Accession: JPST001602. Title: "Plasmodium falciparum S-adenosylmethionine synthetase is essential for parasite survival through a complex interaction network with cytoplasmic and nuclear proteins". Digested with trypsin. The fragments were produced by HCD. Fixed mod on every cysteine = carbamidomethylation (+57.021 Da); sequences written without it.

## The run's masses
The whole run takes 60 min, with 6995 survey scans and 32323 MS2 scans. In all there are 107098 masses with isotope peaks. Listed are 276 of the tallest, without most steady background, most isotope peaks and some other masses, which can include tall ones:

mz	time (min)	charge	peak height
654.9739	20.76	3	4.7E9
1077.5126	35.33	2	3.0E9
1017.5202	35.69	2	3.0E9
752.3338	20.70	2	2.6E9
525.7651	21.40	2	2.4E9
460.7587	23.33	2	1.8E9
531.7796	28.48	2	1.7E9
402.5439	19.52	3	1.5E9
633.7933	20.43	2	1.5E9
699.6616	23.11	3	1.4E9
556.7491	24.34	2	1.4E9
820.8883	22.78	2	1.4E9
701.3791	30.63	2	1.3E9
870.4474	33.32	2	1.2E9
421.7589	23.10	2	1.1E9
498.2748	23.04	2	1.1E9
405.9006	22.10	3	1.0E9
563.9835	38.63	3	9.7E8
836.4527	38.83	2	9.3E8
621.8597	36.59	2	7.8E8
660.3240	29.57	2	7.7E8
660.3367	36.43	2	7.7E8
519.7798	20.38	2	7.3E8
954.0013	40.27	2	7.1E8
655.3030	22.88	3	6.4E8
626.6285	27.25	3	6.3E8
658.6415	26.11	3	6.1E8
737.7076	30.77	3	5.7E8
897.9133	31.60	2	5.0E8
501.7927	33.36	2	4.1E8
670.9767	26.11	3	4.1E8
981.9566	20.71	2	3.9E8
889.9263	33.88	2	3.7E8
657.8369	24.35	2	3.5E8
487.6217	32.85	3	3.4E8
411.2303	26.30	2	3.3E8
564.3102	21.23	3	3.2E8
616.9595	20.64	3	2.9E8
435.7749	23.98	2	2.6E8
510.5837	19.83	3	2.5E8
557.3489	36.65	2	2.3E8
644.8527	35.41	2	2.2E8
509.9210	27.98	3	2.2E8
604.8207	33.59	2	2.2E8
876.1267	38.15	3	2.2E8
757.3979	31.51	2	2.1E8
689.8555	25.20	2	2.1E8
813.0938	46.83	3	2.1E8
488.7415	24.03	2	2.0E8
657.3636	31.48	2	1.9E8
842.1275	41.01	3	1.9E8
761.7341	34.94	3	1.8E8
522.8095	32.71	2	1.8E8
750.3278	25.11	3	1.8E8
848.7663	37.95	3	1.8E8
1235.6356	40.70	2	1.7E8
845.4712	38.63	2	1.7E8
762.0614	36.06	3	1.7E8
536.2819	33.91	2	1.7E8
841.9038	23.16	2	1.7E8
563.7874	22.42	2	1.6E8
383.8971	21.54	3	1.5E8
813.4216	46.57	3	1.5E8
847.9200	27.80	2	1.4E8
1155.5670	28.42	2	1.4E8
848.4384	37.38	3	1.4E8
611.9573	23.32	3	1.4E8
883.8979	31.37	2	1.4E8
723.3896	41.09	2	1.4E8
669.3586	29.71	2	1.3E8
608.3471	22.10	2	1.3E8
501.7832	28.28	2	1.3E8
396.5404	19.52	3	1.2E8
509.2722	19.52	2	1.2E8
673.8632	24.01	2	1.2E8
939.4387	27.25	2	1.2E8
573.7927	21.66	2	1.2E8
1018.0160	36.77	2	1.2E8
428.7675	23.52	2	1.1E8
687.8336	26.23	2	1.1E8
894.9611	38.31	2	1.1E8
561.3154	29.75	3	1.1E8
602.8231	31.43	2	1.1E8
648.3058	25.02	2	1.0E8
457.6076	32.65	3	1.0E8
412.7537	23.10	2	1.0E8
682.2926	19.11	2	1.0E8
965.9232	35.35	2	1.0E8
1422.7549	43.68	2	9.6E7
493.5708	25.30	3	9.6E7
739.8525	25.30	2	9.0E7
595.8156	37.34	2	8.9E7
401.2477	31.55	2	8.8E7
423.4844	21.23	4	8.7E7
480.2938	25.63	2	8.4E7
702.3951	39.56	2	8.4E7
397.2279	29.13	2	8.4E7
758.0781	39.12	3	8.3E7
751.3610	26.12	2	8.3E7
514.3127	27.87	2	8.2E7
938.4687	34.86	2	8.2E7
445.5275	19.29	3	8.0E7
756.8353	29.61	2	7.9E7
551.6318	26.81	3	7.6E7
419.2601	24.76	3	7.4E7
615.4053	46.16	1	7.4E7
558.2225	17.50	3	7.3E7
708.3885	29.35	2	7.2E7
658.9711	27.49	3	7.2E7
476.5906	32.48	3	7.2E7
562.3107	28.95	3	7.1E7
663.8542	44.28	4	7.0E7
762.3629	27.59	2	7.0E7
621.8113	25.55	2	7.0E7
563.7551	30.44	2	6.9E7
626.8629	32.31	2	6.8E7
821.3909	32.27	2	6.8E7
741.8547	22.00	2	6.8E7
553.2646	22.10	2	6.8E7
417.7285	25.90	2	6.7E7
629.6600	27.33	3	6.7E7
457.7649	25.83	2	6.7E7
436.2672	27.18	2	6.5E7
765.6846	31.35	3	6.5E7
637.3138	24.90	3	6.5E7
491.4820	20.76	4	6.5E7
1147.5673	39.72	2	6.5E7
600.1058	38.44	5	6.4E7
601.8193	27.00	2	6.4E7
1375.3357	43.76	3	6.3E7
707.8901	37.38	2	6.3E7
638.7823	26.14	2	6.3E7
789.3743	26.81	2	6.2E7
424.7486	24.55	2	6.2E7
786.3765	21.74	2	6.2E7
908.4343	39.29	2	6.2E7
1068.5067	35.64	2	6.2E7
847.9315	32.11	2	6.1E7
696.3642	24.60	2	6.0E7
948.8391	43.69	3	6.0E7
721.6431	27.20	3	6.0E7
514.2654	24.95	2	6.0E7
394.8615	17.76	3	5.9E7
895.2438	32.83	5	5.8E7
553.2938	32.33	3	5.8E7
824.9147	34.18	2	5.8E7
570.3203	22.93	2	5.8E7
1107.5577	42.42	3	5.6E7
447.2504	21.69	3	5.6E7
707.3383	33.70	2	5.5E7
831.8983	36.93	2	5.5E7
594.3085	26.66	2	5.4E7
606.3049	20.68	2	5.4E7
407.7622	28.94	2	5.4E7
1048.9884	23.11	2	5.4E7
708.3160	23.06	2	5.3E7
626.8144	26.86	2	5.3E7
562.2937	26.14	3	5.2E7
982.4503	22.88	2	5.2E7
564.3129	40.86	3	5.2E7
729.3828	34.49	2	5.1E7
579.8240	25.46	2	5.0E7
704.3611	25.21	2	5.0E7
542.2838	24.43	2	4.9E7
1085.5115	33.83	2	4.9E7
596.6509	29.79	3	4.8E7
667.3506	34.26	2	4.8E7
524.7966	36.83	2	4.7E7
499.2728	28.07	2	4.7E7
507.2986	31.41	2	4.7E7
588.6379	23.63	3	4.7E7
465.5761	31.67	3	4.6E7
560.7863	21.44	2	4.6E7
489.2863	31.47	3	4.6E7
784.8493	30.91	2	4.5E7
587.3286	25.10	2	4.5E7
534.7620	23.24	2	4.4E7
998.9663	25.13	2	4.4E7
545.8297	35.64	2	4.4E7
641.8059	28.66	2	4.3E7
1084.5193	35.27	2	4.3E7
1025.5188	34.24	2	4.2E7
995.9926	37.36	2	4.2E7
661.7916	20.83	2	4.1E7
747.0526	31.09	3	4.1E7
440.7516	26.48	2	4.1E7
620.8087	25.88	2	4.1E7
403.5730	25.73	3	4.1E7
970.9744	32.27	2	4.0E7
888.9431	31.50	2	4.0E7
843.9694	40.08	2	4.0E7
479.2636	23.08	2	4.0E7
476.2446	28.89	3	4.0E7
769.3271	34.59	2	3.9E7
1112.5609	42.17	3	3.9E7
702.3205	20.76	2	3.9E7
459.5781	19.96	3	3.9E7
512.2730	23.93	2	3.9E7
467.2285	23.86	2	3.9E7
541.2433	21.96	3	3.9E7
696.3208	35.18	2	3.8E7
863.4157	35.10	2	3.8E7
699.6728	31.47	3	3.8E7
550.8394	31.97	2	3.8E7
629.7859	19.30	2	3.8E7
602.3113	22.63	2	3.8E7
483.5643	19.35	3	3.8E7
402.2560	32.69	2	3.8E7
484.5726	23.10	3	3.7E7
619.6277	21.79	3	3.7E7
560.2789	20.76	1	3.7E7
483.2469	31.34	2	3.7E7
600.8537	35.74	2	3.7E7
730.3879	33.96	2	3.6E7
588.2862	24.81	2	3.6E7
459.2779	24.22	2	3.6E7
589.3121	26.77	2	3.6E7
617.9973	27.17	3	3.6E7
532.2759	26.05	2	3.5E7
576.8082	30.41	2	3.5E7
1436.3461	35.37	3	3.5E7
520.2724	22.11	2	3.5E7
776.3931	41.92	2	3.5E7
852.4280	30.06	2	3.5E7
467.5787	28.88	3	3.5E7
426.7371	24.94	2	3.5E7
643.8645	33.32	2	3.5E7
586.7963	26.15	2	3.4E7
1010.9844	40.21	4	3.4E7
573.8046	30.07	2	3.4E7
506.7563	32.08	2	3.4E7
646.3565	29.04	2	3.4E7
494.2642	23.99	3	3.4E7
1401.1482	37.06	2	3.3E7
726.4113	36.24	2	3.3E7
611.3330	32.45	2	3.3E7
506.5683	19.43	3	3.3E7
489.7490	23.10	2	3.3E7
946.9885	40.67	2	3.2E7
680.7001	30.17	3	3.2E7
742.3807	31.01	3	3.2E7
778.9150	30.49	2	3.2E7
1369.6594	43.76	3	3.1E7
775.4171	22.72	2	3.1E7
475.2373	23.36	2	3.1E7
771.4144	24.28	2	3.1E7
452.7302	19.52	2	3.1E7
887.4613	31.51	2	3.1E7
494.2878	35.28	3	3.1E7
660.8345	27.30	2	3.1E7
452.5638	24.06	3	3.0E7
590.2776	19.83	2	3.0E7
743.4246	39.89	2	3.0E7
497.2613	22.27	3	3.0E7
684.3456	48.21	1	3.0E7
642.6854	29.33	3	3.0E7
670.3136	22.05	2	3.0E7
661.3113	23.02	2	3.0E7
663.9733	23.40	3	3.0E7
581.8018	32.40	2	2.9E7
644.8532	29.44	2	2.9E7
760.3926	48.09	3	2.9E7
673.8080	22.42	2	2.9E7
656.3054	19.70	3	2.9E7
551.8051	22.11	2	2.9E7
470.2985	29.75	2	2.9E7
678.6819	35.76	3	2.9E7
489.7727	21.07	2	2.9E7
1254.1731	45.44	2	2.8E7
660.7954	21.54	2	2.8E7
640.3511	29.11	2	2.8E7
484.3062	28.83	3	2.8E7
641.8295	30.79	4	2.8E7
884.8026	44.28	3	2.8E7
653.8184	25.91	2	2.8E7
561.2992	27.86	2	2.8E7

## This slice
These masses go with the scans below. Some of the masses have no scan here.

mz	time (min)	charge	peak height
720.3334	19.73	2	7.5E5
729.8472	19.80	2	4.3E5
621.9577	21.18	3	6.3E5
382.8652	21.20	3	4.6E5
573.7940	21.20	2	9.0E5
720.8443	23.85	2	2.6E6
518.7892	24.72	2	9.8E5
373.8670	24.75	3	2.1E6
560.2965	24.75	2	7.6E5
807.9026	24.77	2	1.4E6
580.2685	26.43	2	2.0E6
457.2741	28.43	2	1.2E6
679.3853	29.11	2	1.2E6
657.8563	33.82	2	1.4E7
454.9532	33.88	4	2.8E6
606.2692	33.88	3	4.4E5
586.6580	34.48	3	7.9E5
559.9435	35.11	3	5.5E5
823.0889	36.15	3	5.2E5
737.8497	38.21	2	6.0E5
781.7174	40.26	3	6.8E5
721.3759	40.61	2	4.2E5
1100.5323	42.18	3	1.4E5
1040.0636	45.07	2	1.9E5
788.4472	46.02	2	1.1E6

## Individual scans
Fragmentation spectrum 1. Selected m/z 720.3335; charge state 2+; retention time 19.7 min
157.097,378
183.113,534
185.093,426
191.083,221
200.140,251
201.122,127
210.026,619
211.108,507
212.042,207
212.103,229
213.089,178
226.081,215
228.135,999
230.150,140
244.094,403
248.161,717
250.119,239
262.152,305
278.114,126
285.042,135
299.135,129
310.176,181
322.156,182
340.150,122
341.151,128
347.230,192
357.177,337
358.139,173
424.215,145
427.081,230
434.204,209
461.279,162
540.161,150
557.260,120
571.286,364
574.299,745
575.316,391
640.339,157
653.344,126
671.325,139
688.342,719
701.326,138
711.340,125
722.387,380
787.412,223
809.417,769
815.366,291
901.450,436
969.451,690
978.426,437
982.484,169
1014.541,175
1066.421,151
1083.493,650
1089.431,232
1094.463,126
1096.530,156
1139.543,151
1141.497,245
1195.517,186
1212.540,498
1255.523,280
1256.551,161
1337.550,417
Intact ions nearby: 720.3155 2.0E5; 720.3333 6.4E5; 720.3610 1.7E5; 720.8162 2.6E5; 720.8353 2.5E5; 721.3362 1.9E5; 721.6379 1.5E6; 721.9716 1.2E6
Plausible peptides: {"LNENCSFNNVTK": "99%"}
Fragment ions: 248.161 y2, 347.230 y3, 461.279 y4, 575.316 y5, 722.387 y6, 809.417 y7, 969.451 y8, 1083.493 y9, 1212.540 y10, 228.135 b2, 357.177 b3, 230.150 y2-H2O, 1195.517 y10-NH3, 211.108 b2-NH3, 340.150 b3-NH3, 200.140 a2, 358.139 NEN internal
Probable co-eluting peptide: SPNYYNNYNYK, charge 2, m/z 720.32; its peaks: 185.093 b2, 299.135 b3, 310.176 y2, 701.326 y5, 815.366 y6, 1141.497 y8

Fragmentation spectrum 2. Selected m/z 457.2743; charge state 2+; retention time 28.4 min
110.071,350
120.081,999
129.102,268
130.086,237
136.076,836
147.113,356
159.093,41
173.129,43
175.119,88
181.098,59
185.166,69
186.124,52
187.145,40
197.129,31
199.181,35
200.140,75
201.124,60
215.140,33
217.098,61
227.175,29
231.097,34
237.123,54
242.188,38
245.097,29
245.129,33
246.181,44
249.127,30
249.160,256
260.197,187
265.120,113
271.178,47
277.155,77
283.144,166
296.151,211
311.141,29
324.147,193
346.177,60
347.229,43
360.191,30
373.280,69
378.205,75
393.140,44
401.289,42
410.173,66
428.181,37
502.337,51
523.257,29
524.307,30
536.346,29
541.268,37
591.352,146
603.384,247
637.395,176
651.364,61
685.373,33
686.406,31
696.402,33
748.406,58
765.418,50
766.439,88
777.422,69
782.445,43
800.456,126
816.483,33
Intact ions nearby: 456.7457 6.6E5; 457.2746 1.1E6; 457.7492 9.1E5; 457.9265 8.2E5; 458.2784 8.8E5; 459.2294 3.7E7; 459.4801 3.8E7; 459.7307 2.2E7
Plausible peptides: {"IYTYILK": "50%", "IYTYIIK": "50%"}
The sequence fits with Ile and with Leu.
Fragment ions under the best match: 147.113 y1, 260.197 y2, 373.280 y3, 536.346 y4, 637.395 y5, 800.456 y6, 277.155 b2, 378.205 b3, 541.268 b4, 129.102 y1-H2O, 130.086 y1-NH3, 242.188 y2-H2O, 782.445 y6-H2O, 360.191 b3-H2O, 523.257 b4-H2O, 249.160 a2, 410.173 YTY-H2O internal, 428.181 YTY internal, 136.076 imm Y

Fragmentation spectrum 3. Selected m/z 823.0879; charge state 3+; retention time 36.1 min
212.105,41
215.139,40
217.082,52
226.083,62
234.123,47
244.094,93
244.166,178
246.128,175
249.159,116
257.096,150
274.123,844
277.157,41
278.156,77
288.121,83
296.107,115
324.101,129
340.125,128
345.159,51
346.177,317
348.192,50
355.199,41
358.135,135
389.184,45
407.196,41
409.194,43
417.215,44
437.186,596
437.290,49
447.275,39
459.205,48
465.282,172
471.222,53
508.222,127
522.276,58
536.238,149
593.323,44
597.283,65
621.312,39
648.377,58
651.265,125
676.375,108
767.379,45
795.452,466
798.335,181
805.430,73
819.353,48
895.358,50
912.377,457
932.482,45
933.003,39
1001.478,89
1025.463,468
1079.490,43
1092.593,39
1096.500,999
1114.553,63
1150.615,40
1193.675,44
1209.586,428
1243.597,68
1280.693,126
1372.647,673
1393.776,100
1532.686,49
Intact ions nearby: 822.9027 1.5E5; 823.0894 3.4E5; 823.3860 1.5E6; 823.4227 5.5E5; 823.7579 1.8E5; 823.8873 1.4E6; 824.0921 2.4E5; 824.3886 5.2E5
Plausible peptides: {"ENNFVNQDIISTNIHEIIEPK": "90%"}
Fragment ions: 244.166 y2, 1092.593 y9, 1193.675 y10, 1280.693 y11, 1393.776 y12, 932.482 y16++, 244.094 b2, 358.135 b3, 355.199 y3-H2O, 226.083 b2-H2O, 340.125 b3-H2O
Probable co-eluting peptide: LCYIALNFDEEMK, charge 2, m/z 823.39; its peaks: 274.123 b2, 278.156 y2, 407.196 y3, 437.186 b3, 536.238 y4, 621.312 b5, 651.265 y5, 798.335 y6, 912.377 y7, 1025.463 y8, 1096.500 y9, 1209.586 y10, 1372.647 y11, 1532.686 y12

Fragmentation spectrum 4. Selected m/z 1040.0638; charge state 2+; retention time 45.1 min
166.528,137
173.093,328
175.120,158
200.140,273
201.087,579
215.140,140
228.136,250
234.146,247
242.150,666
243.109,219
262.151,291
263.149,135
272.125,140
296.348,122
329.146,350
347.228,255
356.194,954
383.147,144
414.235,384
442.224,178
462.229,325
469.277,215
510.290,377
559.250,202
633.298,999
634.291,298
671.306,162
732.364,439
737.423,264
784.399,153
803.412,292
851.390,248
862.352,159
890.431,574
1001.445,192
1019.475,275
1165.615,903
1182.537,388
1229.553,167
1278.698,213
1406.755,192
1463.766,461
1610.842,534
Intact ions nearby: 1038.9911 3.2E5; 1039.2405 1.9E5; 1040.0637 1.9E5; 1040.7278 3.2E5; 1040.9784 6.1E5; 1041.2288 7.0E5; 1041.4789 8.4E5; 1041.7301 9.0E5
Plausible peptides: {"LQNIFGQIGEIENIYLSK": "99%"}
Fragment ions: 234.146 y2, 347.228 y3, 510.290 y4, 737.423 y6, 1165.615 y10, 1278.698 y11, 1406.755 y12, 1463.766 y13, 1610.842 y14, 242.150 b2, 356.194 b3, 469.277 b4, 784.399 b7-NH3

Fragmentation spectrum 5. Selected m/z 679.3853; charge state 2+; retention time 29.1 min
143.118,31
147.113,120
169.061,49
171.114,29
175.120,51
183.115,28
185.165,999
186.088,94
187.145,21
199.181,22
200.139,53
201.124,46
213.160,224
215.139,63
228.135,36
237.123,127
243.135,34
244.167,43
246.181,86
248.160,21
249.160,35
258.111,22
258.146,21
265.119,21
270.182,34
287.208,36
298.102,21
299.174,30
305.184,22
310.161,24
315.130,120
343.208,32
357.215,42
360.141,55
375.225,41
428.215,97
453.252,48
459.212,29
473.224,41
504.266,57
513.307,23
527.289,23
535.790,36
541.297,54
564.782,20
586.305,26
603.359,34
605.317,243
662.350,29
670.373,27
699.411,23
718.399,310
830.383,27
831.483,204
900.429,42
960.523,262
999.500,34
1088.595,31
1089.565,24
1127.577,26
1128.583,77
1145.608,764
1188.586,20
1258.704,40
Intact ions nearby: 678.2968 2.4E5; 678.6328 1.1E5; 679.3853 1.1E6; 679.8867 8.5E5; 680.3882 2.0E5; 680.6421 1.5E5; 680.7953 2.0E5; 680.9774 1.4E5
Plausible peptides: {"VIGQEIITEEVK": "99%"}
Fragment ions: 147.113 y1, 246.181 y2, 375.225 y3, 504.266 y4, 605.317 y5, 718.399 y6, 831.483 y7, 960.523 y8, 1088.595 y9, 1145.608 y10, 1258.704 y11, 213.160 b2, 270.182 b3, 527.289 b5, 357.215 y3-H2O, 535.790 y9-H2O++, 1128.583 y10-NH3, 185.165 a2, 670.373 precursor-H2O++, 143.118 IG-CO internal, 171.114 IG internal, 186.088 GQ internal, 187.145 IT-CO internal, 215.139 IT internal, 243.135 EI internal, 258.111 QE internal, 299.174 IGQ internal, 315.130 GQE internal, 360.141 TEE internal, 428.215 IGQE internal, 459.212 TEEV internal, 473.224 ITEE internal

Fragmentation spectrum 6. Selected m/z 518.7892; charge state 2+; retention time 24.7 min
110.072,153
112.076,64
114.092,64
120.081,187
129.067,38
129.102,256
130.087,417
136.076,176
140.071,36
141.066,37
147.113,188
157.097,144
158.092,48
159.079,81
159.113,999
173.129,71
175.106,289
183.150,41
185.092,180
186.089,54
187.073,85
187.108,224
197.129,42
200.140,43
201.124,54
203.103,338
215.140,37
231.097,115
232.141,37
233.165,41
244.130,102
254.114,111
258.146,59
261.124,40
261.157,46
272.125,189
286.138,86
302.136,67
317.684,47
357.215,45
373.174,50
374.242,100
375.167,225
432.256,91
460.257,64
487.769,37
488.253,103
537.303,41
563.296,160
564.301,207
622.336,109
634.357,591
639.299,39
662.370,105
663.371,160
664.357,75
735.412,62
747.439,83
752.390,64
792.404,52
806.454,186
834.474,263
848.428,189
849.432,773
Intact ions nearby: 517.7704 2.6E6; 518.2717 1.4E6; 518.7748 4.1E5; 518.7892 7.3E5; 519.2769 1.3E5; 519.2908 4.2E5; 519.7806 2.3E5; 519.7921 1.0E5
Plausible peptides: {"TTSLPYNIK": "98%"}
Fragment ions: 147.113 y1, 374.242 y3, 537.303 y4, 634.357 y5, 317.684 y5++, 747.439 y6, 834.474 y7, 203.103 b2, 129.102 y1-H2O, 130.087 y1-NH3, 357.215 y3-NH3, 185.092 b2-H2O, 272.125 b3-H2O, 175.106 a2, 375.167 PYN internal, 488.253 LPYN internal, 136.076 imm Y
Probable co-eluting peptide: TEALTQAFR, charge 2, m/z 518.78; its peaks: 231.097 b2, 302.136 b3, 622.336 y5, 735.412 y6, 806.454 y7

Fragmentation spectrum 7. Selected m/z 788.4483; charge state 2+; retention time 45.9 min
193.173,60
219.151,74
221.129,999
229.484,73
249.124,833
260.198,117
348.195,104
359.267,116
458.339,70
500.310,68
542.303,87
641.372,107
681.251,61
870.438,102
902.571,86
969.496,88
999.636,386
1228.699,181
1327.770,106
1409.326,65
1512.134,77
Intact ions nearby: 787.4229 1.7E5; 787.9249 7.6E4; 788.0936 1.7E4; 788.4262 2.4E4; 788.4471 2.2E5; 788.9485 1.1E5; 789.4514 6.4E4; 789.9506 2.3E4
Plausible peptides: {"TFVNDPLSMLVVIK": "99%"}
Fragment ions: 260.198 y2, 359.267 y3, 458.339 y4, 902.571 y8, 999.636 y9, 500.310 y9++, 1228.699 y11, 1327.770 y12, 249.124 b2, 348.195 b3, 221.129 a2, 542.303 PLSML internal, 641.372 PLSMLV internal

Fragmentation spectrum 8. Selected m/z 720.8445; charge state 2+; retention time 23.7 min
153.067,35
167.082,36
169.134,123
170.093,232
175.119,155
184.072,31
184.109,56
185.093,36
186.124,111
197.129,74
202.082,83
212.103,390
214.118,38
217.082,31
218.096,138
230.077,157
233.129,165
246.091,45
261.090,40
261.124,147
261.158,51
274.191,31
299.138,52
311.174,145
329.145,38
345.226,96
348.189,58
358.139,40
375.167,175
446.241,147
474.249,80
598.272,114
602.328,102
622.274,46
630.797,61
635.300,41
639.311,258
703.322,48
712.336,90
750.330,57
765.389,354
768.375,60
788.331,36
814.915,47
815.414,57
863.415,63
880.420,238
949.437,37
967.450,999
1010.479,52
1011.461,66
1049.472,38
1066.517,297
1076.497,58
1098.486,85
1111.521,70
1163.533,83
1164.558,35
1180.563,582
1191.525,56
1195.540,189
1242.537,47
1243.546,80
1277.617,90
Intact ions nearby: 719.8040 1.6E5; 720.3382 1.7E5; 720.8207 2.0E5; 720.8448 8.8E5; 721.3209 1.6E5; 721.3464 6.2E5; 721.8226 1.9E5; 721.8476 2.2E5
Plausible peptides: {"YPNVSDYQEAVR": "99%"}
Fragment ions: 175.119 y1, 274.191 y2, 345.226 y3, 602.328 y5, 765.389 y6, 880.420 y7, 967.450 y8, 1066.517 y9, 1180.563 y10, 1277.617 y11, 639.311 y11++, 261.124 b2, 375.167 b3, 949.437 y8-H2O, 1163.533 y10-NH3, 630.797 y11-NH3++, 358.139 b3-NH3, 233.129 a2, 712.336 precursor-NH3++, 184.109 PN-CO internal, 186.124 NV-CO internal, 212.103 PN internal, 214.118 NV internal, 311.174 PNV internal, 329.145 QEA internal
Probable co-eluting peptide: NMPSNESCLFNK, charge 2, m/z 720.82; its peaks: 246.091 b2, 261.158 y2, 768.375 y6, 1011.461 y8, 1098.486 y9, 1195.540 y10

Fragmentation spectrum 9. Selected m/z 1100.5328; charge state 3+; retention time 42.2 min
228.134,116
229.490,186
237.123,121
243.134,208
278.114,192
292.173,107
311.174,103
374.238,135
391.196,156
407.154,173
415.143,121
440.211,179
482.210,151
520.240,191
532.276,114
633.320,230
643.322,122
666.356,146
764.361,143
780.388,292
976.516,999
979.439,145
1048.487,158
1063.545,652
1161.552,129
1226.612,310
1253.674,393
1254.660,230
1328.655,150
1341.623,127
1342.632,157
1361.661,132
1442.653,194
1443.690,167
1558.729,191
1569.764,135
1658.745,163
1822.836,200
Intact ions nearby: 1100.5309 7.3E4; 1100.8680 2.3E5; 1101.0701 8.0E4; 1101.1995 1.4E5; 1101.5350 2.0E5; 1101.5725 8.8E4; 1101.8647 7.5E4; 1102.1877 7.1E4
Plausible peptides: {"LEYNLMNTSLISVYTDDTYSPVNEYNIK": "90%"}
Fragment ions: 374.238 y3, 666.356 y5, 780.388 y6, 976.516 y8, 1063.545 y9, 532.276 y9++, 1226.612 y10, 1442.653 y12, 1658.745 y14, 243.134 b2, 520.240 b4, 633.320 b5, 764.361 b6, 979.439 b8, 1048.487 b9-H2O, 1161.552 b10-H2O, 1361.661 b12-H2O, 228.134 NL internal, 278.114 YN internal, 391.196 YNL internal, 407.154 EYN internal, 440.211 PVNE internal

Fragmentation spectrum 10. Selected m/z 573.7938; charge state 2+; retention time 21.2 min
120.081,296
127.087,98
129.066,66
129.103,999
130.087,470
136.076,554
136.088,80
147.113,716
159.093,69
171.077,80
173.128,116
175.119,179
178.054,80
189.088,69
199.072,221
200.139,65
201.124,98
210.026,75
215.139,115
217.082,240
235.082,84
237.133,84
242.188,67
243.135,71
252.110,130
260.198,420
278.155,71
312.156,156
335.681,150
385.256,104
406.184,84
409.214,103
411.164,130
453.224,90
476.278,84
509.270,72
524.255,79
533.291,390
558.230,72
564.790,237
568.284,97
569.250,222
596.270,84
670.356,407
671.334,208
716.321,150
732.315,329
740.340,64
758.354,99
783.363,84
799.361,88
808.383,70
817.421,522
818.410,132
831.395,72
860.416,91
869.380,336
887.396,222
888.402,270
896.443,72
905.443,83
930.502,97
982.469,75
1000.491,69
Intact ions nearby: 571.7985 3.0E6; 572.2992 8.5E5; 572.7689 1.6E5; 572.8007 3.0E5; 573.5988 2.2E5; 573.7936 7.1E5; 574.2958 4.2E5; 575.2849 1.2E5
Plausible peptides: {"ESIFHGSEIK": "99%"}
Fragment ions: 147.113 y1, 260.198 y2, 476.278 y4, 533.291 y5, 670.356 y6, 335.681 y6++, 817.421 y7, 409.214 y7++, 930.502 y8, 509.270 y9++, 217.082 b2, 758.354 b7, 887.396 b8, 1000.491 b9, 129.103 y1-H2O, 130.087 y1-NH3, 242.188 y2-H2O, 199.072 b2-H2O, 312.156 b3-H2O, 740.340 b7-H2O, 869.380 b8-H2O, 982.469 b9-H2O, 189.088 a2, 564.790 precursor-H2O++, 173.128 SI-CO internal, 201.124 SI internal, 215.139 EI-CO internal, 243.135 EI internal, 411.164 HGSE internal, 120.081 imm F

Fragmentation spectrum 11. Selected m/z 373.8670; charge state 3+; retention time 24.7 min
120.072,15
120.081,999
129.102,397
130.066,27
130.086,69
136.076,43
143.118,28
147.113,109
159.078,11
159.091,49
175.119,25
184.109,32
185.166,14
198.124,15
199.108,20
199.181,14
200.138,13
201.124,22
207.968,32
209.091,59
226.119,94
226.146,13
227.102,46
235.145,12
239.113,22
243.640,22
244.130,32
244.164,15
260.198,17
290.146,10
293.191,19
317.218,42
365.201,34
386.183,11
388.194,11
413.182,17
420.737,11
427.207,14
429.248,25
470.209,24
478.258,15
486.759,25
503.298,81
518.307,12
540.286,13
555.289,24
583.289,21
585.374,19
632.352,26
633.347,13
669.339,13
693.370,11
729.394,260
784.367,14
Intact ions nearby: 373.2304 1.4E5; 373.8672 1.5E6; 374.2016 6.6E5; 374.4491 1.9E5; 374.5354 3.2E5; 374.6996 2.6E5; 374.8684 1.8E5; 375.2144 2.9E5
Plausible peptides: {"FDKPEWGLK": "99%"}
Fragment ions: 147.113 y1, 260.198 y2, 317.218 y3, 503.298 y4, 729.394 y6, 365.201 y6++, 429.248 y7++, 486.759 y8++, 129.102 y1-H2O, 130.086 y1-NH3, 243.640 y4-NH3++, 420.737 y7-NH3++, 199.108 PE-CO internal, 209.091 PE-H2O internal, 227.102 PE internal, 244.130 DK internal, 413.182 PEW internal, 583.289 PEWGL internal, 120.081 imm F, 159.091 imm W

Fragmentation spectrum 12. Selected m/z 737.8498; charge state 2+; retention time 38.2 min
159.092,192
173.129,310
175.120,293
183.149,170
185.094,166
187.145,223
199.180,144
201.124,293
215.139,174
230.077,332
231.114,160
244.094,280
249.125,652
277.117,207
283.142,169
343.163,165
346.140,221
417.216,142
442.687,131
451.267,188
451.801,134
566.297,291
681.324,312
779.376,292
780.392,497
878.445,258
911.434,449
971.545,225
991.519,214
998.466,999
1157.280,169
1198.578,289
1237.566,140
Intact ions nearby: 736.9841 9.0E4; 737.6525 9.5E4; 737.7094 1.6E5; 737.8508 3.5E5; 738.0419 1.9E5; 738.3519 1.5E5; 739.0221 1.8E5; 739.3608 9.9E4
Plausible peptides: {"EFSLSMVDDLYR": "99%"}
Fragment ions: 175.120 y1, 451.267 y3, 566.297 y4, 681.324 y5, 780.392 y6, 911.434 y7, 998.466 y8, 1198.578 y10, 277.117 b2, 346.140 b3-H2O, 249.125 a2, 173.129 SL-CO internal, 201.124 SL internal

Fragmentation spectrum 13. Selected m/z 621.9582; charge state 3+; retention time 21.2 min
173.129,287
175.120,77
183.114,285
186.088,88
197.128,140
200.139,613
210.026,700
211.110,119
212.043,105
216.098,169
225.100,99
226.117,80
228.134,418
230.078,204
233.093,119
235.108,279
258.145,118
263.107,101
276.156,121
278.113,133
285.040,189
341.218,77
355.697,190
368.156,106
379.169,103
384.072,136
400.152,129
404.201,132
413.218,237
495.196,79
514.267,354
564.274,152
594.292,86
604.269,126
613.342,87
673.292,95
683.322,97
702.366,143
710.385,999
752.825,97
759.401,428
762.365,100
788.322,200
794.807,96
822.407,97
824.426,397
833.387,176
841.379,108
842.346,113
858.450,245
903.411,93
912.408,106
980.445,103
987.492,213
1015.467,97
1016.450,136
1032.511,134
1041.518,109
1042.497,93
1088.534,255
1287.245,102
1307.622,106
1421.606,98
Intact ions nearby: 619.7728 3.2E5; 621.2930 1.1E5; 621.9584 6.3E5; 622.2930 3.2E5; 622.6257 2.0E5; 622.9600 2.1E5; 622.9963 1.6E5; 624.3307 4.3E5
Plausible peptides: {"INTNDSMTYNPVTHEK": "99%"}
Fragment ions: 276.156 y2, 413.218 y3, 514.267 y4, 613.342 y5, 710.385 y6, 355.697 y6++, 824.426 y7, 987.492 y8, 1088.534 y9, 228.134 b2, 258.145 y2-H2O, 404.201 y7-NH3++, 211.110 b2-NH3, 200.139 a2, 368.156 THE internal

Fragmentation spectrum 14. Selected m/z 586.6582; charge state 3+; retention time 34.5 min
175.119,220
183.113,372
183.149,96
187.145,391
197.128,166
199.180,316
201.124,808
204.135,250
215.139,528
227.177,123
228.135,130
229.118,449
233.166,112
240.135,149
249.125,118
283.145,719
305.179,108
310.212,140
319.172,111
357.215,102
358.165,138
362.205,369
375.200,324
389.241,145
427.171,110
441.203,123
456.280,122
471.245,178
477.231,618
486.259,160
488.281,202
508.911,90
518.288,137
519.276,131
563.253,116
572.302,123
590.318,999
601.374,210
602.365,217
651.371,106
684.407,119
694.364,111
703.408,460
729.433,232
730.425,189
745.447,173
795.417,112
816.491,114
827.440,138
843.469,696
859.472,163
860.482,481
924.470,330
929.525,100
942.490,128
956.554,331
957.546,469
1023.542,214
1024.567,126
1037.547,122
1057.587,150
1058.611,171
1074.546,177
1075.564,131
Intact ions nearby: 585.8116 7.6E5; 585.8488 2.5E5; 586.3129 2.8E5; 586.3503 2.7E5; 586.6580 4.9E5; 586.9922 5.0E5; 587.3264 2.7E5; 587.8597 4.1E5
Plausible peptides: {"EVVEKVEEIIIDGTGK": "99%"}
Fragment ions: 204.135 y2, 305.179 y3, 362.205 y4, 477.231 y5, 590.318 y6, 703.408 y7, 816.491 y8, 651.371 y12++, 229.118 b2, 942.490 b8, 572.302 y6-H2O, 795.417 b7-H2O, 924.470 b8-H2O, 1037.547 b9-H2O, 519.276 b9-H2O++, 201.124 a2, 357.215 VEK internal, 456.280 VVEK internal, 471.245 VEEI internal, 486.259 EKVE internal

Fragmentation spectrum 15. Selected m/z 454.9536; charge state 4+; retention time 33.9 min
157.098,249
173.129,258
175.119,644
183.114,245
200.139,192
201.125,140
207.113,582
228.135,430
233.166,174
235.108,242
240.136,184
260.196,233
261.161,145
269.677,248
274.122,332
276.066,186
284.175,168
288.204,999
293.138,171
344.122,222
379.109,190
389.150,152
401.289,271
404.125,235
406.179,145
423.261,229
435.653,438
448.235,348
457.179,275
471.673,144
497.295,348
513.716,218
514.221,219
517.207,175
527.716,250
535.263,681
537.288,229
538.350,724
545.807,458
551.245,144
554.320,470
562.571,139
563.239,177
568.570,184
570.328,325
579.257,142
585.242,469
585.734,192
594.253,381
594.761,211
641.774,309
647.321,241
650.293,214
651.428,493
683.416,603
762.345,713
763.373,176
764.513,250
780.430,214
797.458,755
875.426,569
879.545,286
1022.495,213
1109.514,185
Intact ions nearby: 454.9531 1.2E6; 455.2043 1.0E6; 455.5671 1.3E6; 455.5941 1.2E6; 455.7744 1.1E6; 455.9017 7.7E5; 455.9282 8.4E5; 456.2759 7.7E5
Plausible peptides: {"VKFCSCCPGWSAMAR": "90%"}
Fragment ions: 175.119 y1, 448.235 y4, 875.426 y8, 535.263 b4, 641.774 b10++
Probable co-eluting peptide: GSLNNDIIHLLR, charge 3, m/z 455.59; its peaks: 288.204 y2, 401.289 y3, 538.350 y4, 651.428 y5, 764.513 y6, 879.545 y7

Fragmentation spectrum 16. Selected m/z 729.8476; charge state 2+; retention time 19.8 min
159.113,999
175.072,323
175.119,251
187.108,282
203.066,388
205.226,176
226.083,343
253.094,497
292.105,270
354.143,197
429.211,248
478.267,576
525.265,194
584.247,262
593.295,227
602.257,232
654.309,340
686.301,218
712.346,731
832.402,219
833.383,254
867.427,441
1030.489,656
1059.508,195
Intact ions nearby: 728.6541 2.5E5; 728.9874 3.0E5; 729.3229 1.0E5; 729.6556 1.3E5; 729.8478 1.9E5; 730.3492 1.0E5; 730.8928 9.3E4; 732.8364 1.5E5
Plausible peptides: {"SVNQYNVENTYK": "90%"}
Fragment ions: 525.265 y4, 654.309 y5, 867.427 y7, 1030.489 y8, 187.108 b2, 429.211 b4, 159.113 a2

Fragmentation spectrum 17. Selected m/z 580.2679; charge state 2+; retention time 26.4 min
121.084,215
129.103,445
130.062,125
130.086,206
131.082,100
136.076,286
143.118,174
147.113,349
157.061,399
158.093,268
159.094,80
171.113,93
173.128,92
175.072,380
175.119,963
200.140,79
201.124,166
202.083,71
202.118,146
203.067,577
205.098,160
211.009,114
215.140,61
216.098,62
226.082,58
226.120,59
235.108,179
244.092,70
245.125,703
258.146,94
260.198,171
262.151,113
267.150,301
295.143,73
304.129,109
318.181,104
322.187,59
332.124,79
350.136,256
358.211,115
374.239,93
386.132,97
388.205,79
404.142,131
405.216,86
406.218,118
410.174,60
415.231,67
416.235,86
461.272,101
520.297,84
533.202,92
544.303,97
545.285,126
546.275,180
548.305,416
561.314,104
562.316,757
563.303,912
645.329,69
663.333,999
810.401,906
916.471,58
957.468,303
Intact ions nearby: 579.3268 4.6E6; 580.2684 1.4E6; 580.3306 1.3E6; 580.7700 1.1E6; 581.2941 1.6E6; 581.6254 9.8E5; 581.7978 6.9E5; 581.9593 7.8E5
Plausible peptides: {"SDFFDSSNIK": "99%"}
Fragment ions: 147.113 y1, 260.198 y2, 374.239 y3, 461.272 y4, 548.305 y5, 663.333 y6, 810.401 y7, 957.468 y8, 203.067 b2, 350.136 b3, 129.103 y1-H2O, 130.086 y1-NH3, 332.124 b3-H2O, 175.072 a2, 404.142 DSSN internal, 410.174 DFF internal

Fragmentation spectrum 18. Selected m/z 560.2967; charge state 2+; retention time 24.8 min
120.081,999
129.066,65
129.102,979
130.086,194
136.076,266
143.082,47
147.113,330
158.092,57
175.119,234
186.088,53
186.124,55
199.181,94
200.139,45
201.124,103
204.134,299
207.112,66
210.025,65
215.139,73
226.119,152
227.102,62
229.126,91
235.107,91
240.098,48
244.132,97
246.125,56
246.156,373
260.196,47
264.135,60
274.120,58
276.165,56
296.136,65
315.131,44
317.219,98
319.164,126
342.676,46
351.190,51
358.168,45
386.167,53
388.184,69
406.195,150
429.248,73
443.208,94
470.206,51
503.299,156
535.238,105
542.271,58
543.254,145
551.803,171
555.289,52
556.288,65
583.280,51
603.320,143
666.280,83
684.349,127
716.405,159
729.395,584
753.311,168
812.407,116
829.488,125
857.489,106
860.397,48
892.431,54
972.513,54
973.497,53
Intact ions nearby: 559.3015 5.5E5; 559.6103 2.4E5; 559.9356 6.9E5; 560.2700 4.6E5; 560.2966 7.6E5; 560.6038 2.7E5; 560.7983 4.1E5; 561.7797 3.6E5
Same neutral mass as scan 11, in a different charge state and at about the same time. Recurring here: that scan's y1, y2, y3, y4, y6 and y7++.
Plausible peptides: {"FDKPEWGLK": "99%"}
Fragment ions: 147.113 y1, 260.196 y2, 317.219 y3, 503.299 y4, 729.395 y6, 857.489 y7, 429.248 y7++, 972.513 y8, 860.397 b7, 129.102 y1-H2O, 130.086 y1-NH3, 235.107 a2, 470.206 PEWG internal, 120.081 imm F

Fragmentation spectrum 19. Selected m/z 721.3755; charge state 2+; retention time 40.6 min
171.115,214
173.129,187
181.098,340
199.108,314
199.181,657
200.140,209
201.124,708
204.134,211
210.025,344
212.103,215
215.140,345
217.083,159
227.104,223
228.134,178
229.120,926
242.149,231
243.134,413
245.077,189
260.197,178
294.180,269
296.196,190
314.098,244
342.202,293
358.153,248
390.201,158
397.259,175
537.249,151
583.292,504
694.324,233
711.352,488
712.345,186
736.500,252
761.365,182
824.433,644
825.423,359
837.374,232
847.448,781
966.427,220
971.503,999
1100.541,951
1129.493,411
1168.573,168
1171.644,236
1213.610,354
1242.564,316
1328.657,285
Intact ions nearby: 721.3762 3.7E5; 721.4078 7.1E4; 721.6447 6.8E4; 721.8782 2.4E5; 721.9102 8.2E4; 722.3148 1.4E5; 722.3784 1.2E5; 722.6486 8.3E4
Plausible peptides: {"LDIEFLQCYIK": "99%"}
Fragment ions: 260.197 y2, 583.292 y4, 711.352 y5, 824.433 y6, 971.503 y7, 1100.541 y8, 1328.657 y10, 229.120 b2, 342.202 b3, 694.324 y5-NH3, 201.124 a2, 215.140 IE-CO internal, 242.149 LQ internal, 243.134 IE internal, 390.201 IEF internal

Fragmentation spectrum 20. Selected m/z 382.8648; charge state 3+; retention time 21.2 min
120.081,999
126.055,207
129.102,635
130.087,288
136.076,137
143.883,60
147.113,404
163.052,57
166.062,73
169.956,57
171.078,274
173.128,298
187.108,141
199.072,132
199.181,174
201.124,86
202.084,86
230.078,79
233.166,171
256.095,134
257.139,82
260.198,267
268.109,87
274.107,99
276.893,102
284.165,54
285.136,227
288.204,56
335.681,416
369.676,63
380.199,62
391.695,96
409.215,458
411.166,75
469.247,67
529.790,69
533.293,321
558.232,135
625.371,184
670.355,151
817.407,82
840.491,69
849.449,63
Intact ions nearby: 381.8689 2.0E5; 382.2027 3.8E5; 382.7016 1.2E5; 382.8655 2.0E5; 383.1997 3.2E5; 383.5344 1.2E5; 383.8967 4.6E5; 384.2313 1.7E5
Same neutral mass as scan 10, in a different charge state and at about the same time. Shared peaks include scan 10's y1, y2, y5, y6, y6++ and y7++.
Plausible peptides: {"ESIFHGSEIK": "99%"}
Fragment ions: 147.113 y1, 260.198 y2, 533.293 y5, 670.355 y6, 335.681 y6++, 409.215 y7++, 129.102 y1-H2O, 130.087 y1-NH3, 199.072 b2-H2O, 173.128 SI-CO internal, 201.124 SI internal, 257.139 FH-CO internal, 285.136 FH internal, 411.166 HGSE internal, 120.081 imm F

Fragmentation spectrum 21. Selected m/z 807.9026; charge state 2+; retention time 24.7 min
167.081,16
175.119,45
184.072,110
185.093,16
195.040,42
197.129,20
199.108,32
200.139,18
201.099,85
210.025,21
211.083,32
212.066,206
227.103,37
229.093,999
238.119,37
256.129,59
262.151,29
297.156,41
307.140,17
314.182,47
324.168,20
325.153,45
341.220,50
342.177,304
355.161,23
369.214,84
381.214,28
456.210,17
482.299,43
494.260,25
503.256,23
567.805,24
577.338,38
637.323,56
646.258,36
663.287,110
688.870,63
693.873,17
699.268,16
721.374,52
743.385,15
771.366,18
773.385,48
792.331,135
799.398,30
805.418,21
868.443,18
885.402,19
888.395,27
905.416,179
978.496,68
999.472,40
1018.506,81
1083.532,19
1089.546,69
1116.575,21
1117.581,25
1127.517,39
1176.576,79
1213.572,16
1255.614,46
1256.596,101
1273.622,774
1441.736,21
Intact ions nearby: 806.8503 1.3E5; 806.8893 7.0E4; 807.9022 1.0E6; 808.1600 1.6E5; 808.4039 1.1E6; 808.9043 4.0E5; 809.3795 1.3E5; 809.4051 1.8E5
Plausible peptides: {"NNIPSAIIECNNQK": "99%"}
Fragment ions: 503.256 y4, 663.287 y5, 792.331 y6, 905.416 y7, 1018.506 y8, 1089.546 y9, 1176.576 y10, 1273.622 y11, 637.323 y11++, 229.093 b2, 342.177 b3, 646.258 y5-NH3, 888.395 y7-NH3, 1255.614 y11-H2O, 1256.596 y11-NH3, 211.083 b2-H2O, 212.066 b2-NH3, 324.168 b3-H2O, 325.153 b3-NH3, 201.099 a2, 314.182 a3, 799.398 precursor-NH3++, 167.081 PS-H2O internal, 185.093 PS internal, 238.119 PSA-H2O internal, 256.129 PSA internal, 369.214 IPSA internal, 482.299 PSAII internal

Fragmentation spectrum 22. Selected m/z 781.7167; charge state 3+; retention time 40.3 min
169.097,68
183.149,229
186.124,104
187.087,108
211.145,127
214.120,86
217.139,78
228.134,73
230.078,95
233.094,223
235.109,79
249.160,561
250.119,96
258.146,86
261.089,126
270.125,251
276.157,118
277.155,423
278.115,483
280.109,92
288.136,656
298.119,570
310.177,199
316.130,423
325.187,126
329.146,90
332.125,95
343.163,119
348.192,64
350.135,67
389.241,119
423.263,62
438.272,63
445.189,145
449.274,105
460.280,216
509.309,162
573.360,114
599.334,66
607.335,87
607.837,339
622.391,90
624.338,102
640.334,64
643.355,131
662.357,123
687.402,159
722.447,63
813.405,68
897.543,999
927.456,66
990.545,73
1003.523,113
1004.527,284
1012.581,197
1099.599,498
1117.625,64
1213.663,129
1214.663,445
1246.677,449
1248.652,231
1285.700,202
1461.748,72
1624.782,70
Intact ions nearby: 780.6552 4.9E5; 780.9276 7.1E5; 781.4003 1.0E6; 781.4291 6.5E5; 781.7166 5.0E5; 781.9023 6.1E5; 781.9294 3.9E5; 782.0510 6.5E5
Plausible peptides: {"YNVNDIYNVEEHMSVLLYK": "90%"}
Fragment ions: 310.177 y2, 423.263 y3, 722.447 y6, 990.545 y8, 1248.652 y10, 1461.748 y12, 278.115 b2, 261.089 b2-NH3, 250.119 a2
Probable co-eluting peptide: EWFSDPLNLAIEK, charge 2, m/z 781.40; its peaks: 276.157 y2, 316.130 b2, 389.241 y3, 460.280 y4, 573.360 y5, 687.402 y6, 897.543 y8, 1099.599 y10, 1246.677 y11

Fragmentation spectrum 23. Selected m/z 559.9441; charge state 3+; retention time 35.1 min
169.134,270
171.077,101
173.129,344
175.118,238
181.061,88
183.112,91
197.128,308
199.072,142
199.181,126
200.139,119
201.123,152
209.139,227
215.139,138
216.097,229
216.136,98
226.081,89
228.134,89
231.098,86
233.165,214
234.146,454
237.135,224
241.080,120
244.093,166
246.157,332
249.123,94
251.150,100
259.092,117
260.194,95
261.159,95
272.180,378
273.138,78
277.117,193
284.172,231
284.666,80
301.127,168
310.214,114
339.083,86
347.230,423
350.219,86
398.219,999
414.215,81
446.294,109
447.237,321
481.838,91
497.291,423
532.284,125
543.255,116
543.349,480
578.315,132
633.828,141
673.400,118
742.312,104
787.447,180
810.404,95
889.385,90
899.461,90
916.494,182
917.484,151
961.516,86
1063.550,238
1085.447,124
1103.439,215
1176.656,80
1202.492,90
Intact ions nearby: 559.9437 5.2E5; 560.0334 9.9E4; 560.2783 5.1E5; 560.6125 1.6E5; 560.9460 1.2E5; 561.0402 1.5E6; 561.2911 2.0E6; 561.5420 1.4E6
Plausible peptides: {"NEEELFENLIYHK": "99%"}
Fragment ions: 284.172 y2, 447.237 y3, 673.400 y5, 787.447 y6, 916.494 y7, 1063.550 y8, 532.284 y8++, 1176.656 y9, 244.093 b2, 899.461 y7-NH3, 226.081 b2-H2O, 216.097 a2

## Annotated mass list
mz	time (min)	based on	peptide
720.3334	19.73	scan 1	LNENCSFNNVTK
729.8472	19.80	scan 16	SVNQYNVENTYK
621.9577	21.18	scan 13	INTNDSMTYNPVTHEK
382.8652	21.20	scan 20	ESIFHGSEIK
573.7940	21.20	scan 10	ESIFHGSEIK
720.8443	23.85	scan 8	YPNVSDYQEAVR
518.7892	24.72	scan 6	TTSLPYNIK
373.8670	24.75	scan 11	FDKPEWGLK
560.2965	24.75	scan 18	FDKPEWGLK
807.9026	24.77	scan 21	NNIPSAIIECNNQK
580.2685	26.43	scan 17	SDFFDSSNIK
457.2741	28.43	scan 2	IYTYILK (I or L uncertain)
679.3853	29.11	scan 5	VIGQEIITEEVK
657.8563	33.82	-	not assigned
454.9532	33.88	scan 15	VKFCSCCPGWSAMAR
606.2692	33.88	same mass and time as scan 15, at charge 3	VKFCSCCPGWSAMAR
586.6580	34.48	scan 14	EVVEKVEEIIIDGTGK
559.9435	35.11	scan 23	NEEELFENLIYHK
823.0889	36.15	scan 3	ENNFVNQDIISTNIHEIIEPK
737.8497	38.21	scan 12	EFSLSMVDDLYR
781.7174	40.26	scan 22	YNVNDIYNVEEHMSVLLYK
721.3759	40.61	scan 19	LDIEFLQCYIK
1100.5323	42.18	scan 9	LEYNLMNTSLISVYTDDTYSPVNEYNIK
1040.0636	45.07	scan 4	LQNIFGQIGEIENIYLSK
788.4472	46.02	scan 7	TFVNDPLSMLVVIK